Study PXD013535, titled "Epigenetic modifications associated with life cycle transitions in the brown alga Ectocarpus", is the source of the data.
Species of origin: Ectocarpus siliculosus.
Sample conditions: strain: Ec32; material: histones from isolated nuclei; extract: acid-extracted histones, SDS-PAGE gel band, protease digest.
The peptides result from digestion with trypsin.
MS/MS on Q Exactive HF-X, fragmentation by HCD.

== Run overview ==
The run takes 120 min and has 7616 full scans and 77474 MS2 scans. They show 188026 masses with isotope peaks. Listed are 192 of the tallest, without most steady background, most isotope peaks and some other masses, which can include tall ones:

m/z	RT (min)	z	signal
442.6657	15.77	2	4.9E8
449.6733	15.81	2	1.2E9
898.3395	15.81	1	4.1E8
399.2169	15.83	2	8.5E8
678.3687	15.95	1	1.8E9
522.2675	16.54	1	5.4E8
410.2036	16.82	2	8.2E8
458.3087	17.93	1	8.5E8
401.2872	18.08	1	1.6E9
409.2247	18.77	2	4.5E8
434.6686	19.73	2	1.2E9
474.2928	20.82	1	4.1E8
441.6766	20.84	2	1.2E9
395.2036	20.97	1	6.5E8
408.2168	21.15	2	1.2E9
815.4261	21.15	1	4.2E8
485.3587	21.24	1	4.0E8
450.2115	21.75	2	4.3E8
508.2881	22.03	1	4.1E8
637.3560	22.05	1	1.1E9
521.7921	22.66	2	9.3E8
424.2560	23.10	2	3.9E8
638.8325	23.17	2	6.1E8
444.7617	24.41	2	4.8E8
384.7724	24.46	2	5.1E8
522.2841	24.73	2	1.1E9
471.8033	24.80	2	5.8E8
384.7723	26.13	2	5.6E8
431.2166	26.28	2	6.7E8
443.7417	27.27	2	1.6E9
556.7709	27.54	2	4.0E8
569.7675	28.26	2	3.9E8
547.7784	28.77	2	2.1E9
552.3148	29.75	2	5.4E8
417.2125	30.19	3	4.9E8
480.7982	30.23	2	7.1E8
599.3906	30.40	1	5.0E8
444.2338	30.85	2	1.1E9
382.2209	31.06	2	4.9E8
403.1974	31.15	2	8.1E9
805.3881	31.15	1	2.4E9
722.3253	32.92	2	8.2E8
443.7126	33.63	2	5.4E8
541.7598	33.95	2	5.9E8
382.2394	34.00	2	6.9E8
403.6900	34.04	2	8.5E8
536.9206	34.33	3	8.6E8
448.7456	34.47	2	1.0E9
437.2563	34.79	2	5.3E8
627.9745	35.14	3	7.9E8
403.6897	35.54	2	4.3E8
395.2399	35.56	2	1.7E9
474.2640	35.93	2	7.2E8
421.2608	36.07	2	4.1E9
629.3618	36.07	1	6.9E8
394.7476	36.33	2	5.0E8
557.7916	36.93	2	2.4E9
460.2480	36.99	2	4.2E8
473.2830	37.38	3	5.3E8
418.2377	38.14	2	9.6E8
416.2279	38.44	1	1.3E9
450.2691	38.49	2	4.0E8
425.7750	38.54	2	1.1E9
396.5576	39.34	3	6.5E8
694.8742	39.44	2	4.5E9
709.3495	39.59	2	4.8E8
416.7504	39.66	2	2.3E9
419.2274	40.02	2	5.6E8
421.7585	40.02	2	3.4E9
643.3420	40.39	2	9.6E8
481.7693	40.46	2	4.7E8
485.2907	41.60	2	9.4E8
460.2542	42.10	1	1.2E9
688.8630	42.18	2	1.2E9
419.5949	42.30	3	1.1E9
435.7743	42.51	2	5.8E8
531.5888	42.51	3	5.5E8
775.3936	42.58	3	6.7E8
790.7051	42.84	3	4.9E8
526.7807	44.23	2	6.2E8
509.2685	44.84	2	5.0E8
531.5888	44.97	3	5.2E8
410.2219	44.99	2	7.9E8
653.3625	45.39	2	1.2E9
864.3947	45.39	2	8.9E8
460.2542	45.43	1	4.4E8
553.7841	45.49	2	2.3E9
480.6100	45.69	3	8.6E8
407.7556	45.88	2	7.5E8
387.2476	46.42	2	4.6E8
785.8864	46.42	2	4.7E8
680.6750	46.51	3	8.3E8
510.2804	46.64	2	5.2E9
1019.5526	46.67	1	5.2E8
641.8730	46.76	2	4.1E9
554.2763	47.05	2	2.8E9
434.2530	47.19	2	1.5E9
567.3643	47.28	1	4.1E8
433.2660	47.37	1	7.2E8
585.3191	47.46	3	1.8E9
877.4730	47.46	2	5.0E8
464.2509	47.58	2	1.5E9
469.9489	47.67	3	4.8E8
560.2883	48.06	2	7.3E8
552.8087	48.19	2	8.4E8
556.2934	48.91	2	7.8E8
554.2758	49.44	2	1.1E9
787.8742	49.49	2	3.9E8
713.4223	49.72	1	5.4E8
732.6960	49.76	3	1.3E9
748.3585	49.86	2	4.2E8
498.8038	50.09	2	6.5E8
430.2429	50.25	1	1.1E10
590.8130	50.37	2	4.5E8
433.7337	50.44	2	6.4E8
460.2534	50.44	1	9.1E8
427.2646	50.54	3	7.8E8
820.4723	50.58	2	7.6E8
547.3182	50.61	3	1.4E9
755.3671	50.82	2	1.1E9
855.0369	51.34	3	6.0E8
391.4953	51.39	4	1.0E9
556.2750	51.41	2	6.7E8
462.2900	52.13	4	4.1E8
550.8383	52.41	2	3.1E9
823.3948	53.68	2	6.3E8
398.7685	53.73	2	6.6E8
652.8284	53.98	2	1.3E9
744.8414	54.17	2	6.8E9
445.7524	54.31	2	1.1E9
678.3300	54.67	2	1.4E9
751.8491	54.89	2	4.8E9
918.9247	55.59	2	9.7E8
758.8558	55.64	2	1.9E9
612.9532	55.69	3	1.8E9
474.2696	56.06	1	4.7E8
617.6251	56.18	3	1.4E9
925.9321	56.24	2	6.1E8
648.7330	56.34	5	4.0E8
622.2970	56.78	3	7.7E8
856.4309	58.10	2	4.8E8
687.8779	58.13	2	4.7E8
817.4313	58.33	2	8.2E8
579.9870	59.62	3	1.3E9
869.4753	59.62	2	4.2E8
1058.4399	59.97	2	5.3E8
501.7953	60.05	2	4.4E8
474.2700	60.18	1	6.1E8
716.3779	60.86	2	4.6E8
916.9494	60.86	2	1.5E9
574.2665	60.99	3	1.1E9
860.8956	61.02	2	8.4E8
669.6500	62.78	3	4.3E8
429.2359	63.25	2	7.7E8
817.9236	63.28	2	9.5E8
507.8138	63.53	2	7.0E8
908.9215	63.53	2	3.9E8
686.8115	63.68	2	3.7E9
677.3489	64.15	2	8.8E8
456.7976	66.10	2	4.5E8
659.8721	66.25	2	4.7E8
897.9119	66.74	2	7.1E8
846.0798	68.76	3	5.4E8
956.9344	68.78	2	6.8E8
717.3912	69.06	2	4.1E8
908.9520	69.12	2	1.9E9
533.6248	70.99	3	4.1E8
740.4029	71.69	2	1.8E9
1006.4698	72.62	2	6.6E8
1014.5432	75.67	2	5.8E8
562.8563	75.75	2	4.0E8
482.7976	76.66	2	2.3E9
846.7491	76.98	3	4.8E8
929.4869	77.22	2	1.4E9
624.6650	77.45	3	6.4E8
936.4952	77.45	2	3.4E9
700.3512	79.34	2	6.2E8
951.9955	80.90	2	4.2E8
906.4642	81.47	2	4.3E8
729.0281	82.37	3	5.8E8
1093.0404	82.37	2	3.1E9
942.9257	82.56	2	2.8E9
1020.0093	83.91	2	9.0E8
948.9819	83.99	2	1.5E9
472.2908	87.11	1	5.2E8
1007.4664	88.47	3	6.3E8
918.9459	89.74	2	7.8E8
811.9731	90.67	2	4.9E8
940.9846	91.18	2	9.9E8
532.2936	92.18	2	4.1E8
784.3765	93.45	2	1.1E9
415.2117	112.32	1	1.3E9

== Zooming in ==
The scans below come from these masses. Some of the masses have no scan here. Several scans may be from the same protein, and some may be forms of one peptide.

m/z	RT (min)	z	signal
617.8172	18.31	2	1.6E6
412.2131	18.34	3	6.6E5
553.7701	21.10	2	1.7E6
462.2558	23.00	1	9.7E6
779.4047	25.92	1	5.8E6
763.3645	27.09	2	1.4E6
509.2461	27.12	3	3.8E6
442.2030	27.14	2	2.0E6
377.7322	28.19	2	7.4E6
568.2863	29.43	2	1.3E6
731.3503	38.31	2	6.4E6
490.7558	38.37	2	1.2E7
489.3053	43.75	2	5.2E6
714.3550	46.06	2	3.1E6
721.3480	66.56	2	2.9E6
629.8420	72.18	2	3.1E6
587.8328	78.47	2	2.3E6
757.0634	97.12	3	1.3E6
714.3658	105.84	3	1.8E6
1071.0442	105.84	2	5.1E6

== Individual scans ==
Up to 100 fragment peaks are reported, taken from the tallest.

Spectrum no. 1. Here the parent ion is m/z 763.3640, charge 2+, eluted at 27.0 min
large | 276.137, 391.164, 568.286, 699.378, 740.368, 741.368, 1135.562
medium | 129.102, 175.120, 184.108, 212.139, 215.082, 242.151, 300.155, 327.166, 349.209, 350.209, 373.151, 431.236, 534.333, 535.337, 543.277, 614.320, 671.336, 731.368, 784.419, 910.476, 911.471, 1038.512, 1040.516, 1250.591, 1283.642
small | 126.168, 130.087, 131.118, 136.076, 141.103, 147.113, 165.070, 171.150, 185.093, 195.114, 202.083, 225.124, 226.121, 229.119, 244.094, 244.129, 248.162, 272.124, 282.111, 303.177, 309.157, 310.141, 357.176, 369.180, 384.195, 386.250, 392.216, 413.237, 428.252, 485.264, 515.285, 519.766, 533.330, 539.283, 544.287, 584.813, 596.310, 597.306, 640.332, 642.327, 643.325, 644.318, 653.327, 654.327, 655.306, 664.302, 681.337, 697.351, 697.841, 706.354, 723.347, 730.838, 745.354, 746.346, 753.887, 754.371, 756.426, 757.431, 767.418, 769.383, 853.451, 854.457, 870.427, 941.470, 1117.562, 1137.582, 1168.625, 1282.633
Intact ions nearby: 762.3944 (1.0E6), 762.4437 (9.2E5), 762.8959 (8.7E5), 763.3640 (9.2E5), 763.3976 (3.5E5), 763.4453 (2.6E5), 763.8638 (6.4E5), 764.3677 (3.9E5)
Best candidate: M(+15.99)KDPPATETFSGTK (confident)
Protein: glucose-6-phosphate 1-epimerase (Esi_0203_0052, D7FQL5)
What each peak is: 147.113 y1; 248.162 y2; 392.216 y4; 539.283 y5; 640.332 y6; 769.383 y7; 870.427 y8; 941.470 y9; 1038.512 y10; 519.766 y10++; 1135.562 y11; 568.286 y11++; 1250.591 y12; 276.137 b2; 391.164 b3; 129.102 y1-H2O; 130.087 y1-NH3; 1117.562 y11-H2O; 681.337 y13-NH3++; 212.139 b2-CH4SO; 327.166 b3-CH4SO; 373.151 b3-H2O; 731.368 prec-CH4SO++; 754.371 prec-H2O++; 310.141 internal DPP

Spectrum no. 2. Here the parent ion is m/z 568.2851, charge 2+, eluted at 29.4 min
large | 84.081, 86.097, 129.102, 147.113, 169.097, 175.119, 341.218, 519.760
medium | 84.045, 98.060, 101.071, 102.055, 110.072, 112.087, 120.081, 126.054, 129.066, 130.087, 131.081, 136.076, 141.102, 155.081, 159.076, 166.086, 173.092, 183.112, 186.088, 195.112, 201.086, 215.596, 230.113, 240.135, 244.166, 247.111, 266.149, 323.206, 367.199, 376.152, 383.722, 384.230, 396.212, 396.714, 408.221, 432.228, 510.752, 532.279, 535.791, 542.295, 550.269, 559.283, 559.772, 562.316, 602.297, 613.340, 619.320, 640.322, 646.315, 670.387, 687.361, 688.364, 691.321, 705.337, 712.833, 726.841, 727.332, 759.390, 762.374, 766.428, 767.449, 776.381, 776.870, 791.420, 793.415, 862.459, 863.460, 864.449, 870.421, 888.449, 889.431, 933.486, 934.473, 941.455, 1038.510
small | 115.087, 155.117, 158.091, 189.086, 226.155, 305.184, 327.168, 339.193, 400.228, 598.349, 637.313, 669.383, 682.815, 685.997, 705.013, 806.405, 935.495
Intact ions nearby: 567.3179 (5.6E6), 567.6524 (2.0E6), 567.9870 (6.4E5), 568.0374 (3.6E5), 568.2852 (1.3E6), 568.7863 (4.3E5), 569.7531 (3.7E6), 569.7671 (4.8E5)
Relative to scan 1, the neutral mass is about 390.16 Da lighter. The peaks in common include that scan's y1, y6, y8, y9, y10 and y10++.
Best candidate: PPATETFSGTK (confident)
Protein: glucose-6-phosphate 1-epimerase (Esi_0203_0052, D7FQL5)
What each peak is: 147.113 y1; 305.184 y3; 640.322 y6; 870.421 y8; 941.455 y9; 1038.510 y10; 519.760 y10++; 195.112 b2; 266.149 b3; 367.199 b4; 129.102 y1-H2O; 130.087 y1-NH3; 510.752 y10-H2O++; 559.283 prec-H2O++; 559.772 prec-NH3++; 84.045 imm E-H2O; 84.081 imm K-NH3; 102.055 imm E; 120.081 imm F

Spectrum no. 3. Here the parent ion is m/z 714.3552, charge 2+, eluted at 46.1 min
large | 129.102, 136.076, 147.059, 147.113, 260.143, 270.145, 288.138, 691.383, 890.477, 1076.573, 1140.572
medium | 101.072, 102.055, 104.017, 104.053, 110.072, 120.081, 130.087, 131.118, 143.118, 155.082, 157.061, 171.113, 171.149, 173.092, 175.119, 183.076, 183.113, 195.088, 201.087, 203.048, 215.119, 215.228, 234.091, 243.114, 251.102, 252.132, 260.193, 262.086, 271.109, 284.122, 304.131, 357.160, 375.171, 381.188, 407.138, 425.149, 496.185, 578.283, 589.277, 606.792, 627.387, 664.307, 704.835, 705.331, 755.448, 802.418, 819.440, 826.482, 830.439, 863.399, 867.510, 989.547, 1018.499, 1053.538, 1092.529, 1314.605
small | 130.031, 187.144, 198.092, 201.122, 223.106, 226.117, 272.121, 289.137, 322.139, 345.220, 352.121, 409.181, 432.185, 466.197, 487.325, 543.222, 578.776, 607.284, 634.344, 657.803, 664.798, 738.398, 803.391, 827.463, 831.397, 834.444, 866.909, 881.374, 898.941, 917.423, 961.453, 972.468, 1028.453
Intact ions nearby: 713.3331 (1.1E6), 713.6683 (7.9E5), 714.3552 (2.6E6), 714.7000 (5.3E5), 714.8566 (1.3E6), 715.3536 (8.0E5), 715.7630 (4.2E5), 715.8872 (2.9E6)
Best candidate: no reliable match

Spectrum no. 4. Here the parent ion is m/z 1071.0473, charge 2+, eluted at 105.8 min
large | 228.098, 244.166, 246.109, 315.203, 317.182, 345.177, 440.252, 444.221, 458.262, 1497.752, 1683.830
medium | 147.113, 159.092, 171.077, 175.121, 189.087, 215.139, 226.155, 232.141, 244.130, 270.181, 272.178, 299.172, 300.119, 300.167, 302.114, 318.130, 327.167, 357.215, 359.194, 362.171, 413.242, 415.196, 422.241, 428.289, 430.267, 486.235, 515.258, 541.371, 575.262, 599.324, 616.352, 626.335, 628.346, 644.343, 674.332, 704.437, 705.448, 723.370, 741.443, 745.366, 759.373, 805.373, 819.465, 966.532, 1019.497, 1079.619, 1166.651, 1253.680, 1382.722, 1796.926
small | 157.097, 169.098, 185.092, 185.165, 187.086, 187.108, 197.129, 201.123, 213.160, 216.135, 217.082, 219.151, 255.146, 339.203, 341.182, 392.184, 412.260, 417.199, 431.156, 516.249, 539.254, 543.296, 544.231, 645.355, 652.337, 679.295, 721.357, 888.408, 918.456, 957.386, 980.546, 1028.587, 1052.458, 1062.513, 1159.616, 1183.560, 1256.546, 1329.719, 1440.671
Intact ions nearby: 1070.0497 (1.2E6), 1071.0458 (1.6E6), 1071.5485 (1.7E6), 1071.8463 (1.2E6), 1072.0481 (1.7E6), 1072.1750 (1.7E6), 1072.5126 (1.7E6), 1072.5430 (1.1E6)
Best candidate: TSGVLWDESSLFDYLLAPK (confident)
Protein: Cytochrome c (CYC, D7FT78)
What each peak is: 147.113 y1; 244.166 y2; 315.203 y3; 428.289 y4; 541.371 y5; 704.437 y6; 819.465 y7; 966.532 y8; 1079.619 y9; 1166.651 y10; 1253.680 y11; 1382.722 y12; 1497.752 y13; 1683.830 y14; 1796.926 y15; 189.087 b2; 246.109 b3; 345.177 b4; 458.262 b5; 644.343 b6; 759.373 b7; 888.408 b8; 226.155 y2-H2O; 171.077 b2-H2O; 228.098 b3-H2O; 327.167 b4-H2O; 440.252 b5-H2O; 626.335 b6-H2O; 317.182 a4; 430.267 a5; 157.097 internal GV; 169.098 internal AP; 185.165 internal VL-CO; 201.123 internal SL; 213.160 internal VL; 217.082 internal ES; 244.130 internal SGV; 270.181 internal GVL; 302.114 internal WD; 357.215 internal SGVL; 392.184 internal DYL; 415.196 internal LWD; 417.199 internal ESSL; 431.156 internal WDE; 539.254 internal LFDY; 159.092 imm W

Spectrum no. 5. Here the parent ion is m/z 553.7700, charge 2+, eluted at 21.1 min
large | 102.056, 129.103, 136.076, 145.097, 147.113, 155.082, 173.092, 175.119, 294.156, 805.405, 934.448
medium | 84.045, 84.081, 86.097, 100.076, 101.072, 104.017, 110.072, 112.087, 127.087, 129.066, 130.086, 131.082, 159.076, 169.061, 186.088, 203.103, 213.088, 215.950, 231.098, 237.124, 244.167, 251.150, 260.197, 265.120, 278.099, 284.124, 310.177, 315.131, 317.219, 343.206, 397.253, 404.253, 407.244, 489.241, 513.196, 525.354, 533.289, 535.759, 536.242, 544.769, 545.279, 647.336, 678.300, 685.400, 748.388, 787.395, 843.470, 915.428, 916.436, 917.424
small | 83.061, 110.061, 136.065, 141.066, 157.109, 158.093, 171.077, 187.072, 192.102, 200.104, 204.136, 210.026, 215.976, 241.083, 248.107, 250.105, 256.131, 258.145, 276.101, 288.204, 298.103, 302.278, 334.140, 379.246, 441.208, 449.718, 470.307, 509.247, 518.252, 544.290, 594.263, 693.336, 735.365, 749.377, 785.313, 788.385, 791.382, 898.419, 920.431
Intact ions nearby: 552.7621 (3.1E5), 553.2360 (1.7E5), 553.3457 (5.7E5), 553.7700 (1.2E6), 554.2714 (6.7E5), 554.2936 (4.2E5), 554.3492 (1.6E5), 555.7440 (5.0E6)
Best candidate: ATEGTNESGLK (confident)
Protein: glucose-6-phosphate 1-epimerase (Esi_0203_0052, D7FQL5)
What each peak is: 147.113 y1; 260.197 y2; 317.219 y3; 404.253 y4; 533.289 y5; 647.336 y6; 748.388 y7; 805.405 y8; 934.448 y9; 518.252 y10++; 173.092 b2; 129.103 y1-H2O; 130.086 y1-NH3; 258.145 y5-H2O++; 787.395 y8-H2O; 788.385 y8-NH3; 916.436 y9-H2O; 917.424 y9-NH3; 509.247 y10-H2O++; 155.082 b2-H2O; 284.124 b3-H2O; 145.097 a2; 544.769 prec-H2O++; 131.082 internal GT-CO; 141.066 internal GT-H2O; 159.076 internal GT; 169.061 internal EG-H2O; 187.072 internal EG; 203.103 internal TE-CO; 213.088 internal TE-H2O; 231.098 internal TE; 84.045 imm E-H2O; 84.081 imm K-NH3; 86.097 imm L/I; 102.056 imm E

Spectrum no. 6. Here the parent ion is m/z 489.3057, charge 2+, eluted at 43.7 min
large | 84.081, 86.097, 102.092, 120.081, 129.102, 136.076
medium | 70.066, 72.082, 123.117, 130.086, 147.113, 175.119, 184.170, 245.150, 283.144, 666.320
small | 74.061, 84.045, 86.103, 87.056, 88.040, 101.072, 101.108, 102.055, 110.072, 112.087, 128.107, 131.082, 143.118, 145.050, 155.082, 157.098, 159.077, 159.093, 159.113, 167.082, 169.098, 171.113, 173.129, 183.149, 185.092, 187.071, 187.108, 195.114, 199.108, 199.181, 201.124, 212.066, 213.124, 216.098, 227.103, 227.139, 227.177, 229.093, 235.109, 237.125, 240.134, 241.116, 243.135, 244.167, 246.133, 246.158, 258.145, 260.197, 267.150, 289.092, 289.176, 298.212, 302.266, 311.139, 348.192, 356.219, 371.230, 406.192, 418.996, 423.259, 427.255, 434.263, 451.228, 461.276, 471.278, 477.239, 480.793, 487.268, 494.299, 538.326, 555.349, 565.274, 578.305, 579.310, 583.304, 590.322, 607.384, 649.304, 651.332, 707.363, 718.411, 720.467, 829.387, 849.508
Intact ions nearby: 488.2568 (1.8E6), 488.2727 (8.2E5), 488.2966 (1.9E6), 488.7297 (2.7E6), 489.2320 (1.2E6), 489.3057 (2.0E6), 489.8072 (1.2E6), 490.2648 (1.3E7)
Best candidate: KELIAYLK (confident)
Protein: Cytochrome c (CYC, D7FT78)
What each peak is: 147.113 y1; 260.197 y2; 423.259 y3; 494.299 y4; 607.384 y5; 720.467 y6; 849.508 y7; 258.145 b2; 371.230 b3; 555.349 b5; 718.411 b6; 129.102 y1-H2O; 130.086 y1-NH3; 240.134 b2-H2O; 241.116 b2-NH3; 538.326 b5-NH3; 101.108 a1; 480.793 prec-NH3++; 298.212 internal LIA; 348.192 internal IAY; 356.219 internal ELI; 427.255 internal ELIA; 461.276 internal LIAY; 84.045 imm E-H2O; 84.081 imm K-NH3; 86.097 imm L/I; 102.055 imm E; 136.076 imm Y

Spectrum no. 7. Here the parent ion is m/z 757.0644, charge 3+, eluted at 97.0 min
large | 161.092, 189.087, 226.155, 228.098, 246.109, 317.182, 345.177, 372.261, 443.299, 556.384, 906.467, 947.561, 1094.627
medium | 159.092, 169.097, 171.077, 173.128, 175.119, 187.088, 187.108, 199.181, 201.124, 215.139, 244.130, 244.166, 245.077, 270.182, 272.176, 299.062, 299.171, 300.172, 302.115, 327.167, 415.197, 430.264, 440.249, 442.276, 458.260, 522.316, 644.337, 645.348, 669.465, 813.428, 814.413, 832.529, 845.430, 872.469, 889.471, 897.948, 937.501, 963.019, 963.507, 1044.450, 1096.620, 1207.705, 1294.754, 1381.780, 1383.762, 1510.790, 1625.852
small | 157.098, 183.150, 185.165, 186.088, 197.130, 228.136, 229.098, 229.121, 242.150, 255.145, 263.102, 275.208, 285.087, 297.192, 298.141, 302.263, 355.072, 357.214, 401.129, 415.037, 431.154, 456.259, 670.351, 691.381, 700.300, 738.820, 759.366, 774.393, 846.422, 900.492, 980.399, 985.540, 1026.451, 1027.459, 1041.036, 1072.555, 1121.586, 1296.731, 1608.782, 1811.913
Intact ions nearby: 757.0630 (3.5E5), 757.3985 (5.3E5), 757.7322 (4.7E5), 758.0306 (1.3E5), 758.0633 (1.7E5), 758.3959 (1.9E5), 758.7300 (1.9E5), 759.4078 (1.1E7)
Compared with scan 4, the neutral mass is about 128.09 Da heavier. Shared peaks include that scan's b2, b3, b4, b5, b6 and b7. Moved by the same mass: scan 4's y1 to 275.208 (y2 here), y2 to 372.261 (y3 here), y3 to 443.299 (y4 here), y4 to 556.384 (y5 here), y5 to 669.465 (y6 here).
Best candidate: TSGVLWDESSLFDYLLAPKK (confident)
Protein: Cytochrome c (CYC, D7FT78)
What each peak is: 275.208 y2; 372.261 y3; 443.299 y4; 556.384 y5; 669.465 y6; 832.529 y7; 947.561 y8; 1094.627 y9; 1207.705 y10; 1294.754 y11; 1381.780 y12; 691.381 y12++; 1510.790 y13; 1625.852 y14; 813.428 y14++; 1811.913 y15; 906.467 y15++; 963.019 y16++; 1041.036 y18++; 189.087 b2; 246.109 b3; 345.177 b4; 458.260 b5; 644.337 b6; 759.366 b7; 270.182 y5-NH3++; 897.948 y15-NH3++; 171.077 b2-H2O; 228.098 b3-H2O; 327.167 b4-H2O; 440.249 b5-H2O; 1044.450 b10-H2O; 161.092 a2; 317.182 a4; 430.264 a5; 157.098 internal GV; 169.097 internal AP; 173.128 internal SL-CO; 201.124 internal SL; 226.155 internal PK; 244.130 internal SGV; 245.077 internal DE; 263.102 internal FD; 272.176 internal LW-CO; 297.192 internal APK; 300.172 internal LW; 302.115 internal WD; 357.214 internal SGVL; 415.197 internal LWD; 431.154 internal WDE; 456.259 internal GVLW; 159.092 imm W

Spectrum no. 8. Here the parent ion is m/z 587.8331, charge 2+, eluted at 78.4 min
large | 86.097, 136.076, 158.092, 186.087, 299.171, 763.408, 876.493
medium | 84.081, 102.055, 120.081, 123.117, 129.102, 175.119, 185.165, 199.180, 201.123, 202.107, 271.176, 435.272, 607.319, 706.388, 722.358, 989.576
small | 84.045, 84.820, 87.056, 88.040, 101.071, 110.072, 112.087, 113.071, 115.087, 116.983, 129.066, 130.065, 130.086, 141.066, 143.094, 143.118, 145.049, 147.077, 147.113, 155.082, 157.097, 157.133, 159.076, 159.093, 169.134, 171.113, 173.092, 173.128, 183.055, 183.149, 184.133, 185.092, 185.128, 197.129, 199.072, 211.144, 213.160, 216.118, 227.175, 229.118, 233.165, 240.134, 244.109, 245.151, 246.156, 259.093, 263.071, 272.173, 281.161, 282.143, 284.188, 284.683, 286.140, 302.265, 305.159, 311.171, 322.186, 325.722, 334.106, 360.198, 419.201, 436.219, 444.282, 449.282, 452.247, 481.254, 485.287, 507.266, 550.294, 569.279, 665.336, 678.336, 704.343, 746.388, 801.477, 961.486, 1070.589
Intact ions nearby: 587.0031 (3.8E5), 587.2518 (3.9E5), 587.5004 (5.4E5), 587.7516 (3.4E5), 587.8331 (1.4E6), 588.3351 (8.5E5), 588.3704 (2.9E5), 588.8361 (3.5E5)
Best candidate: NALLGVGDIFR (confident)
Protein: TOG domain-containing protein (Esi_0238_0029, D7FSR2)
What each peak is: 175.119 y1; 322.186 y2; 435.272 y3; 550.294 y4; 607.319 y5; 706.388 y6; 763.408 y7; 876.493 y8; 989.576 y9; 186.087 b2; 299.171 b3; 305.159 y2-NH3; 746.388 y7-NH3; 281.161 b3-H2O; 282.143 b3-NH3; 452.247 b5-NH3; 87.056 a1; 158.092 a2; 271.176 a3; 129.102 internal GV-CO; 143.118 internal LG-CO; 157.097 internal GV; 157.133 internal AL-CO; 171.113 internal LG; 185.128 internal AL; 199.180 internal LL-CO; 201.123 internal DI-CO; 227.175 internal LL; 229.118 internal DI; 286.140 internal GDI; 86.097 imm L/I; 88.040 imm D; 112.087 imm R-NH3; 120.081 imm F

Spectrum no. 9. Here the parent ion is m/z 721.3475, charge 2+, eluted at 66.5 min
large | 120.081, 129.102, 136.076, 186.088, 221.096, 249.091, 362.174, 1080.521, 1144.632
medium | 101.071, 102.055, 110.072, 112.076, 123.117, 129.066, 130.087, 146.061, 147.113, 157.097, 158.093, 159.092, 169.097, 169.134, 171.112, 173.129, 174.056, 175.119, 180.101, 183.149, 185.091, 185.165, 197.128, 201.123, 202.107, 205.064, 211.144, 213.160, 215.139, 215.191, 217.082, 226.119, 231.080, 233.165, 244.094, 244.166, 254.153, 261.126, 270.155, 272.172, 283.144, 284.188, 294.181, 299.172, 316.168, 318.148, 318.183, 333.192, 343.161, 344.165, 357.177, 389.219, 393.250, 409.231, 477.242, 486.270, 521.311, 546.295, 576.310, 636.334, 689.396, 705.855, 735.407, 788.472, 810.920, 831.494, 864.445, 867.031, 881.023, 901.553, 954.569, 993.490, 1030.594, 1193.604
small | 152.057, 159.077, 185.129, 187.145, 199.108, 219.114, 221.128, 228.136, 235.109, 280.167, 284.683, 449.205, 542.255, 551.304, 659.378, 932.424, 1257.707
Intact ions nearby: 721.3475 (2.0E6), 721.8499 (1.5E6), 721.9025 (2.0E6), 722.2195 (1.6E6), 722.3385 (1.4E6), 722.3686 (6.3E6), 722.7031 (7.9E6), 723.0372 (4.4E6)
Best candidate: M(+15.99)TISEEVDQVFK (confident)
Protein: glucose-6-phosphate 1-epimerase (Esi_0203_0052, D7FQL5)
What each peak is: 147.113 y1; 294.181 y2; 393.250 y3; 521.311 y4; 636.334 y5; 735.407 y6; 864.445 y7; 993.490 y8; 1080.521 y9; 1193.604 y10; 249.091 b2; 362.174 b3; 449.205 b4; 129.102 y1-H2O; 130.087 y1-NH3; 185.091 b2-CH4SO; 231.080 b2-H2O; 344.165 b3-H2O; 221.096 a2; 343.161 internal VDQ; 101.071 imm Q; 102.055 imm E; 120.081 imm F
Probably co-isolated: NAINELVLVGGSTR/2 at m/z 721.90, with 175.119 y1; 186.088 b2; 299.172 b3; 477.242 y5; 542.255 b5; 576.310 y6; 689.396 y7; 901.553 y9; 1030.594 y10; 1144.632 y11

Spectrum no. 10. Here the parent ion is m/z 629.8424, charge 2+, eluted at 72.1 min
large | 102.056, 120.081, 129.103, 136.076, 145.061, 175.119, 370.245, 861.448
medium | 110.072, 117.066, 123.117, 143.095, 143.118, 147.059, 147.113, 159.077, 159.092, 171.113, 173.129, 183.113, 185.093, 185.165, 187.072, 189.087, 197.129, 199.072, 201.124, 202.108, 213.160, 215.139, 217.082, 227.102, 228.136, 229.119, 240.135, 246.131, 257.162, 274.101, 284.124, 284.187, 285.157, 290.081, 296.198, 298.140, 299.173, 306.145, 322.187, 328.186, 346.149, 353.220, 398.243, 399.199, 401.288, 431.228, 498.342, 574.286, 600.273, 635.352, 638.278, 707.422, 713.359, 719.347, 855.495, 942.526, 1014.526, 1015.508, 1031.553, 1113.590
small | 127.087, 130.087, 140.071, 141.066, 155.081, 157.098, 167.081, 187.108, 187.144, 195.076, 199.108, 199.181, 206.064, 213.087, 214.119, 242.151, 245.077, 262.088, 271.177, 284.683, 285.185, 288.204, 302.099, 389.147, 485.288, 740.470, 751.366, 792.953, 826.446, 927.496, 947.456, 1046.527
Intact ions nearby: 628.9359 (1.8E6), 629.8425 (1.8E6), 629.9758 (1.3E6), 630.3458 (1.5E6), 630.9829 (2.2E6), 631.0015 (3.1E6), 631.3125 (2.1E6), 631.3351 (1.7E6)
Best candidate: AGVGLPEALEFR (confident)
Protein: TOG domain-containing protein (Esi_0238_0029, D7FSR2)
What each peak is: 175.119 y1; 322.187 y2; 635.352 y5; 861.448 y7; 431.228 y7++; 1031.553 y9; 228.136 b3; 285.157 b4; 398.243 b5; 1014.526 y9-NH3; 1113.590 y10-NH3; 257.162 a4; 370.245 a5; 214.119 internal GVG; 298.140 internal PEA; 102.056 imm E; 120.081 imm F

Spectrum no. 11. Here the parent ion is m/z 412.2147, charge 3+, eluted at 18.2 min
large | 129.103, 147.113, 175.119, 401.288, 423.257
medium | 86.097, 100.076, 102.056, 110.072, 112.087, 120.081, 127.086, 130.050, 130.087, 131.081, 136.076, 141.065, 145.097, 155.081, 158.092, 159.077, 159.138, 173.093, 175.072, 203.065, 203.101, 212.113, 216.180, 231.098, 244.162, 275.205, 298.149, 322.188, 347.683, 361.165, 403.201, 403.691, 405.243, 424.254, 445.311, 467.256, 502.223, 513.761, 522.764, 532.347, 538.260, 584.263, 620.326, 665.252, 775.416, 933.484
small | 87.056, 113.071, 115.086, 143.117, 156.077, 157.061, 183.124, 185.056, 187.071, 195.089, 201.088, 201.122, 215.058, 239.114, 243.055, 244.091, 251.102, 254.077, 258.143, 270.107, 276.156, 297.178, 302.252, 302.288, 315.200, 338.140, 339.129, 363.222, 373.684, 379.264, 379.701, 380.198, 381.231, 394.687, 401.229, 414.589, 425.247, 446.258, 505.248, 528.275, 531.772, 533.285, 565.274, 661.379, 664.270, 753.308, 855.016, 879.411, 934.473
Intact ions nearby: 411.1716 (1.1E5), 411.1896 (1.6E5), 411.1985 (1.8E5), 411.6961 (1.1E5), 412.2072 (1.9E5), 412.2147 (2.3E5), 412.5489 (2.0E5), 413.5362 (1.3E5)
Against scan 5, the neutral mass is about 128.10 Da heavier. The peaks in common include that scan's b2 and y1. Moved by the same mass: that scan's y3 to 445.311 (y4 here), y4 to 532.347 (y5 here), y5 to 661.379 (y6 here), y6 to 775.416 (y7 here), y8 to 933.484 (y9 here).
Best candidate: ATEGTNESGLKK (confident)
Protein: glucose-6-phosphate 1-epimerase (Esi_0203_0052, D7FQL5)
What each peak is: 147.113 y1; 275.205 y2; 445.311 y4; 532.347 y5; 661.379 y6; 775.416 y7; 933.484 y9; 467.256 y9++; 531.772 y10++; 173.093 b2; 129.103 y1-H2O; 130.087 y1-NH3; 322.188 y6-H2O++; 379.701 y7-NH3++; 522.764 y10-H2O++; 155.081 b2-H2O; 145.097 a2; 258.143 internal SGL; 86.097 imm L/I; 87.056 imm N; 102.056 imm E

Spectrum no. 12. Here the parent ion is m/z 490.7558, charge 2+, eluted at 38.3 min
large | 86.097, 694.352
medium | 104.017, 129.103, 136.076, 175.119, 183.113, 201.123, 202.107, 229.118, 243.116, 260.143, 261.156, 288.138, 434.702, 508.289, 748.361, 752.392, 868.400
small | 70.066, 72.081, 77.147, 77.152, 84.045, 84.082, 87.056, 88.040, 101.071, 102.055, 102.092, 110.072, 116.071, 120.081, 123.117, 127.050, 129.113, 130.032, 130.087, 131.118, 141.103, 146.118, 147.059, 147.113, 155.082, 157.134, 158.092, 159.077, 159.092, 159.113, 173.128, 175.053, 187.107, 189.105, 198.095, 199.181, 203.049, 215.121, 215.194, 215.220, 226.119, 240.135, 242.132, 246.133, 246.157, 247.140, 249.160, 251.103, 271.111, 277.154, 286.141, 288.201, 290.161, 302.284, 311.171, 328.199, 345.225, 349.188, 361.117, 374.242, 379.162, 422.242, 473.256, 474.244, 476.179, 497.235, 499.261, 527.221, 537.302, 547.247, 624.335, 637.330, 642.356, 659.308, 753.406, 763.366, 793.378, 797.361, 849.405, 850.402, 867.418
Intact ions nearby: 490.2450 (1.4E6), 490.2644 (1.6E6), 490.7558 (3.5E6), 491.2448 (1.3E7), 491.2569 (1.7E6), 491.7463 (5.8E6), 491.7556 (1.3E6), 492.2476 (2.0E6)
Best candidate: LDGASYLNK (confident)
Protein: glucose-6-phosphate 1-epimerase (Esi_0203_0052, D7FQL5)
What each peak is: 147.113 y1; 261.156 y2; 374.242 y3; 537.302 y4; 624.335 y5; 752.392 y7; 867.418 y8; 229.118 b2; 286.141 b3; 129.103 y1-H2O; 130.087 y1-NH3; 849.405 y8-H2O; 850.402 y8-NH3; 201.123 a2; 379.162 internal GASY; 84.082 imm K-NH3; 86.097 imm L/I; 87.056 imm N; 88.040 imm D; 136.076 imm Y

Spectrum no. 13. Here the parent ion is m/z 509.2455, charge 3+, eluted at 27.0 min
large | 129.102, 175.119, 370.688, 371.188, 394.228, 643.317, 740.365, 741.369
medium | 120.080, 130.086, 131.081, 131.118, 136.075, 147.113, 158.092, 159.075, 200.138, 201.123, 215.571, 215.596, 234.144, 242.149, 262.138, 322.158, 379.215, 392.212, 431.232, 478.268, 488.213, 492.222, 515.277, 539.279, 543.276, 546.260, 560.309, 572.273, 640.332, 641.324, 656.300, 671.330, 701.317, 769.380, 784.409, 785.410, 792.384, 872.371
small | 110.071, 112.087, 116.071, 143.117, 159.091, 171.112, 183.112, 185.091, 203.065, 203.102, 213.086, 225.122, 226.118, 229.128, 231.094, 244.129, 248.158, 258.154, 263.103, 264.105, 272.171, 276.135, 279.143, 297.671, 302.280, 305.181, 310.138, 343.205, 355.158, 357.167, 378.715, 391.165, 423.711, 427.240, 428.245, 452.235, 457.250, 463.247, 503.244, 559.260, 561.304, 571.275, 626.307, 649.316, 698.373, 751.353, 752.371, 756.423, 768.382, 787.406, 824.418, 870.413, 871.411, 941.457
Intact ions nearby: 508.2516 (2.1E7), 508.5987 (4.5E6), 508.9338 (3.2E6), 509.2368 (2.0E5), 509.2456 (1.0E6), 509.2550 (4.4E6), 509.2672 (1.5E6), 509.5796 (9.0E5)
The same neutral mass as scan 1, at another charge and at about the same time. The peaks in common include that scan's y1, y2, y4, y5, y6, y7, y8 and y9.
Best candidate: M(+15.99)KDPPATETFSGTK (confident)
Protein: glucose-6-phosphate 1-epimerase (Esi_0203_0052, D7FQL5)
What each peak is: 147.113 y1; 248.158 y2; 305.181 y3; 392.212 y4; 539.279 y5; 640.332 y6; 769.380 y7; 870.413 y8; 941.457 y9; 276.135 b2; 391.165 b3; 488.213 b4; 656.300 b6; 129.102 y1-H2O; 130.086 y1-NH3; 116.071 y2-NH3++; 751.353 y7-H2O; 503.244 prec-H2O+++; 120.080 imm F; 871.411 y8 isotope
Probably co-isolated: SDLEDNAPR/2 at m/z 508.74, with 175.119 y1; 203.065 b2; 272.171 y2; 343.205 y3; 457.250 y4; 572.273 y5; 701.317 y6

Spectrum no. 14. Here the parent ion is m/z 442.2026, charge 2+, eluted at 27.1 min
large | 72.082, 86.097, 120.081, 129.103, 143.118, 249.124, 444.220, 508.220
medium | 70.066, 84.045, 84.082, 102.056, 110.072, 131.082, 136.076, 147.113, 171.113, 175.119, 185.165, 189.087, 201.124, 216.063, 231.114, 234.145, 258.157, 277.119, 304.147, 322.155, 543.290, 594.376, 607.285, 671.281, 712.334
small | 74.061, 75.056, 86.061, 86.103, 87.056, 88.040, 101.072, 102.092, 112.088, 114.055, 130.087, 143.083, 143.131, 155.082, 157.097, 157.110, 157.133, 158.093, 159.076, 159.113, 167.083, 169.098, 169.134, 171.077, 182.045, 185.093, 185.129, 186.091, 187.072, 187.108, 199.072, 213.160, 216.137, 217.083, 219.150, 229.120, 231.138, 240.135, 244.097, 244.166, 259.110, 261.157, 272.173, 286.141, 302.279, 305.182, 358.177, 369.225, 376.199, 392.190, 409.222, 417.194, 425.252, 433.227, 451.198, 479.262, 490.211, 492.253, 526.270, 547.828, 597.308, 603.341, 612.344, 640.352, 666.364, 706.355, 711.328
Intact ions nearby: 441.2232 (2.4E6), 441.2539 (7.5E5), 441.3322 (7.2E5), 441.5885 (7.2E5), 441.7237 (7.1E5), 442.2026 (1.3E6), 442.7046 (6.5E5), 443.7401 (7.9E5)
Best candidate: EFVGEM(+15.99)R (confident)
Protein: Similar to ubiquitin specific protease 34 (Esi_0142_0011, D7FK74)
What each peak is: 175.119 y1; 322.155 y2; 451.198 y3; 508.220 y4; 607.285 y5; 304.147 y5++; 277.119 b2; 157.110 y1-H2O; 158.093 y1-NH3; 258.157 y2-CH4SO; 444.220 y4-CH4SO; 490.211 y4-H2O; 543.290 y5-CH4SO; 259.110 b2-H2O; 358.177 b3-H2O; 102.056 a1; 249.124 a2; 286.141 internal VGE; 72.082 imm V; 84.045 imm E-H2O; 112.088 imm R-NH3; 120.081 imm F

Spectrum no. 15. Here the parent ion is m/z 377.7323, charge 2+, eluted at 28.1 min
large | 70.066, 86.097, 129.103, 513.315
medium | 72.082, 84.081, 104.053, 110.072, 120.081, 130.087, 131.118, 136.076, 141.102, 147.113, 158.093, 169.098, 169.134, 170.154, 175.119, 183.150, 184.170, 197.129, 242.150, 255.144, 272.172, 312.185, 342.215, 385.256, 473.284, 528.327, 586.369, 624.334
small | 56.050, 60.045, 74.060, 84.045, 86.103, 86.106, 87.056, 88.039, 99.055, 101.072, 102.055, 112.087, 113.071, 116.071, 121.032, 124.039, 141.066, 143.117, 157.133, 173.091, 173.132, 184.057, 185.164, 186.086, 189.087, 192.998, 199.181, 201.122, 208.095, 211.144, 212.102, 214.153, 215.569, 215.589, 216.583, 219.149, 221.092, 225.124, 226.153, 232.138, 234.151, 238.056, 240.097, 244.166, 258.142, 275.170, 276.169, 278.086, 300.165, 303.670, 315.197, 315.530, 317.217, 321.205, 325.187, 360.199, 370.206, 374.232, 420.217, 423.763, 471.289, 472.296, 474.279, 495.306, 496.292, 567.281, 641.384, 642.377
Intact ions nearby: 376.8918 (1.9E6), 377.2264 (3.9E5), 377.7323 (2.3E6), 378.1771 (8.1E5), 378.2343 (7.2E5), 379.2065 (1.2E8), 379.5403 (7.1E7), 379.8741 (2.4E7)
Best candidate: APILQGR (confident)
Protein: TOG domain-containing protein (Esi_0238_0029, D7FSR2)
What each peak is: 175.119 y1; 232.138 y2; 360.199 y3; 473.284 y4; 586.369 y5; 342.215 y6++; 169.098 b2; 158.093 y1-NH3; 141.102 a2; 70.066 imm P; 84.045 imm Q-NH3; 86.097 imm L/I; 101.072 imm Q; 112.087 imm R-NH3

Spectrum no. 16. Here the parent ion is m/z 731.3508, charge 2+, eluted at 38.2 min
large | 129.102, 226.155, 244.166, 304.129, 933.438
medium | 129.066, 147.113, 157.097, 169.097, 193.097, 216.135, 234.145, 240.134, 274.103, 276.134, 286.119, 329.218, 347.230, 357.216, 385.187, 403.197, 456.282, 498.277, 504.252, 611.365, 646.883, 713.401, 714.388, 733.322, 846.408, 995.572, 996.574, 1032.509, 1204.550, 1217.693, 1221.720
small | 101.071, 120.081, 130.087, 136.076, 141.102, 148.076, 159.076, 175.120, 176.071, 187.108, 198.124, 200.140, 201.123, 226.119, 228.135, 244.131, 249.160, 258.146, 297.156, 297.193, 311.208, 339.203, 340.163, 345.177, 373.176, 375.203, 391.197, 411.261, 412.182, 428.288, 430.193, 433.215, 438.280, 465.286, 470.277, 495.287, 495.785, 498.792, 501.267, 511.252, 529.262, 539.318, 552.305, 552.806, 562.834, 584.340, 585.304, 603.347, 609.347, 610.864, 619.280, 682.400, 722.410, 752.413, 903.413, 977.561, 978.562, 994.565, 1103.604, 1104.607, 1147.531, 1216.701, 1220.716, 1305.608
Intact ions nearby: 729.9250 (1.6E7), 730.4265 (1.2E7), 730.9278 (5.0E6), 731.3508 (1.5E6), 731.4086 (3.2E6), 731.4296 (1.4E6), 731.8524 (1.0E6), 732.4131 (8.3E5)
Best candidate: GVTGDVSINDAGNSR (confident)
Protein: glucose-6-phosphate 1-epimerase (Esi_0203_0052, D7FQL5)
What each peak is: 175.120 y1; 433.215 y4; 504.252 y5; 619.280 y6; 733.322 y7; 846.408 y8; 933.438 y9; 1032.509 y10; 1147.531 y11; 1204.550 y12; 1305.608 y13; 157.097 b2; 258.146 b3; 430.193 b5; 529.262 b6; 240.134 b3-H2O; 297.156 b4-H2O; 412.182 b5-H2O; 511.252 b6-H2O; 129.102 a2; 501.267 a6; 274.103 internal TGD

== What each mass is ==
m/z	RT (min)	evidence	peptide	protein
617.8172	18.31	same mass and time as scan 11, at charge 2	ATEGTNESGLKK	glucose-6-phosphate 1-epimerase (D7FQL5)
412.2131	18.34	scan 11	ATEGTNESGLKK	glucose-6-phosphate 1-epimerase (D7FQL5)
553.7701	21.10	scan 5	ATEGTNESGLK	glucose-6-phosphate 1-epimerase (D7FQL5)
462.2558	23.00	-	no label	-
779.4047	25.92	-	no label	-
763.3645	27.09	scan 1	M(+15.99)KDPPATETFSGTK	glucose-6-phosphate 1-epimerase (D7FQL5)
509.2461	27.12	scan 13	M(+15.99)KDPPATETFSGTK	glucose-6-phosphate 1-epimerase (D7FQL5)
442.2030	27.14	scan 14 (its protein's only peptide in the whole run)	EFVGEM(+15.99)R	Similar to ubiquitin specific protease 34 (D7FK74) (rests on one peptide)
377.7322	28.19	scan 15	APILQGR	TOG domain-containing protein (D7FSR2)
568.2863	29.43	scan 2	PPATETFSGTK	glucose-6-phosphate 1-epimerase (D7FQL5)
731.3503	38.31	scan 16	GVTGDVSINDAGNSR	glucose-6-phosphate 1-epimerase (D7FQL5)
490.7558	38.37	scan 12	LDGASYLNK	glucose-6-phosphate 1-epimerase (D7FQL5)
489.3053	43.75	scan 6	KELIAYLK	CYC
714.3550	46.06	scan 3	no label	-
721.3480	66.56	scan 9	M(+15.99)TISEEVDQVFK	glucose-6-phosphate 1-epimerase (D7FQL5)
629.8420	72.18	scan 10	AGVGLPEALEFR	TOG domain-containing protein (D7FSR2)
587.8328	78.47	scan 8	NALLGVGDIFR	TOG domain-containing protein (D7FSR2)
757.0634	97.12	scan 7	TSGVLWDESSLFDYLLAPKK	CYC
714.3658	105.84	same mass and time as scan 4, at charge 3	TSGVLWDESSLFDYLLAPK	CYC
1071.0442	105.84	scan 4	TSGVLWDESSLFDYLLAPK	CYC

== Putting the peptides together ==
- Scans 1, 2, 5, 9, 11, 12, 13 and 16: 7 peptides of glucose-6-phosphate 1-epimerase (Esi_0203_0052, D7FQL5). These scans cover residues 42-53 and 204-253 of its 310 residues.
- Scans 4, 6 and 7: 3 peptides of Cytochrome c (CYC, D7FT78). These scans cover residues 54-73 and 92-99 of its 104 residues.
- Scans 8, 10 and 15: 3 peptides of TOG domain-containing protein (Esi_0238_0029, D7FSR2). These scans cover residues 534-544, 629-640 and 717-723 of its 770 residues.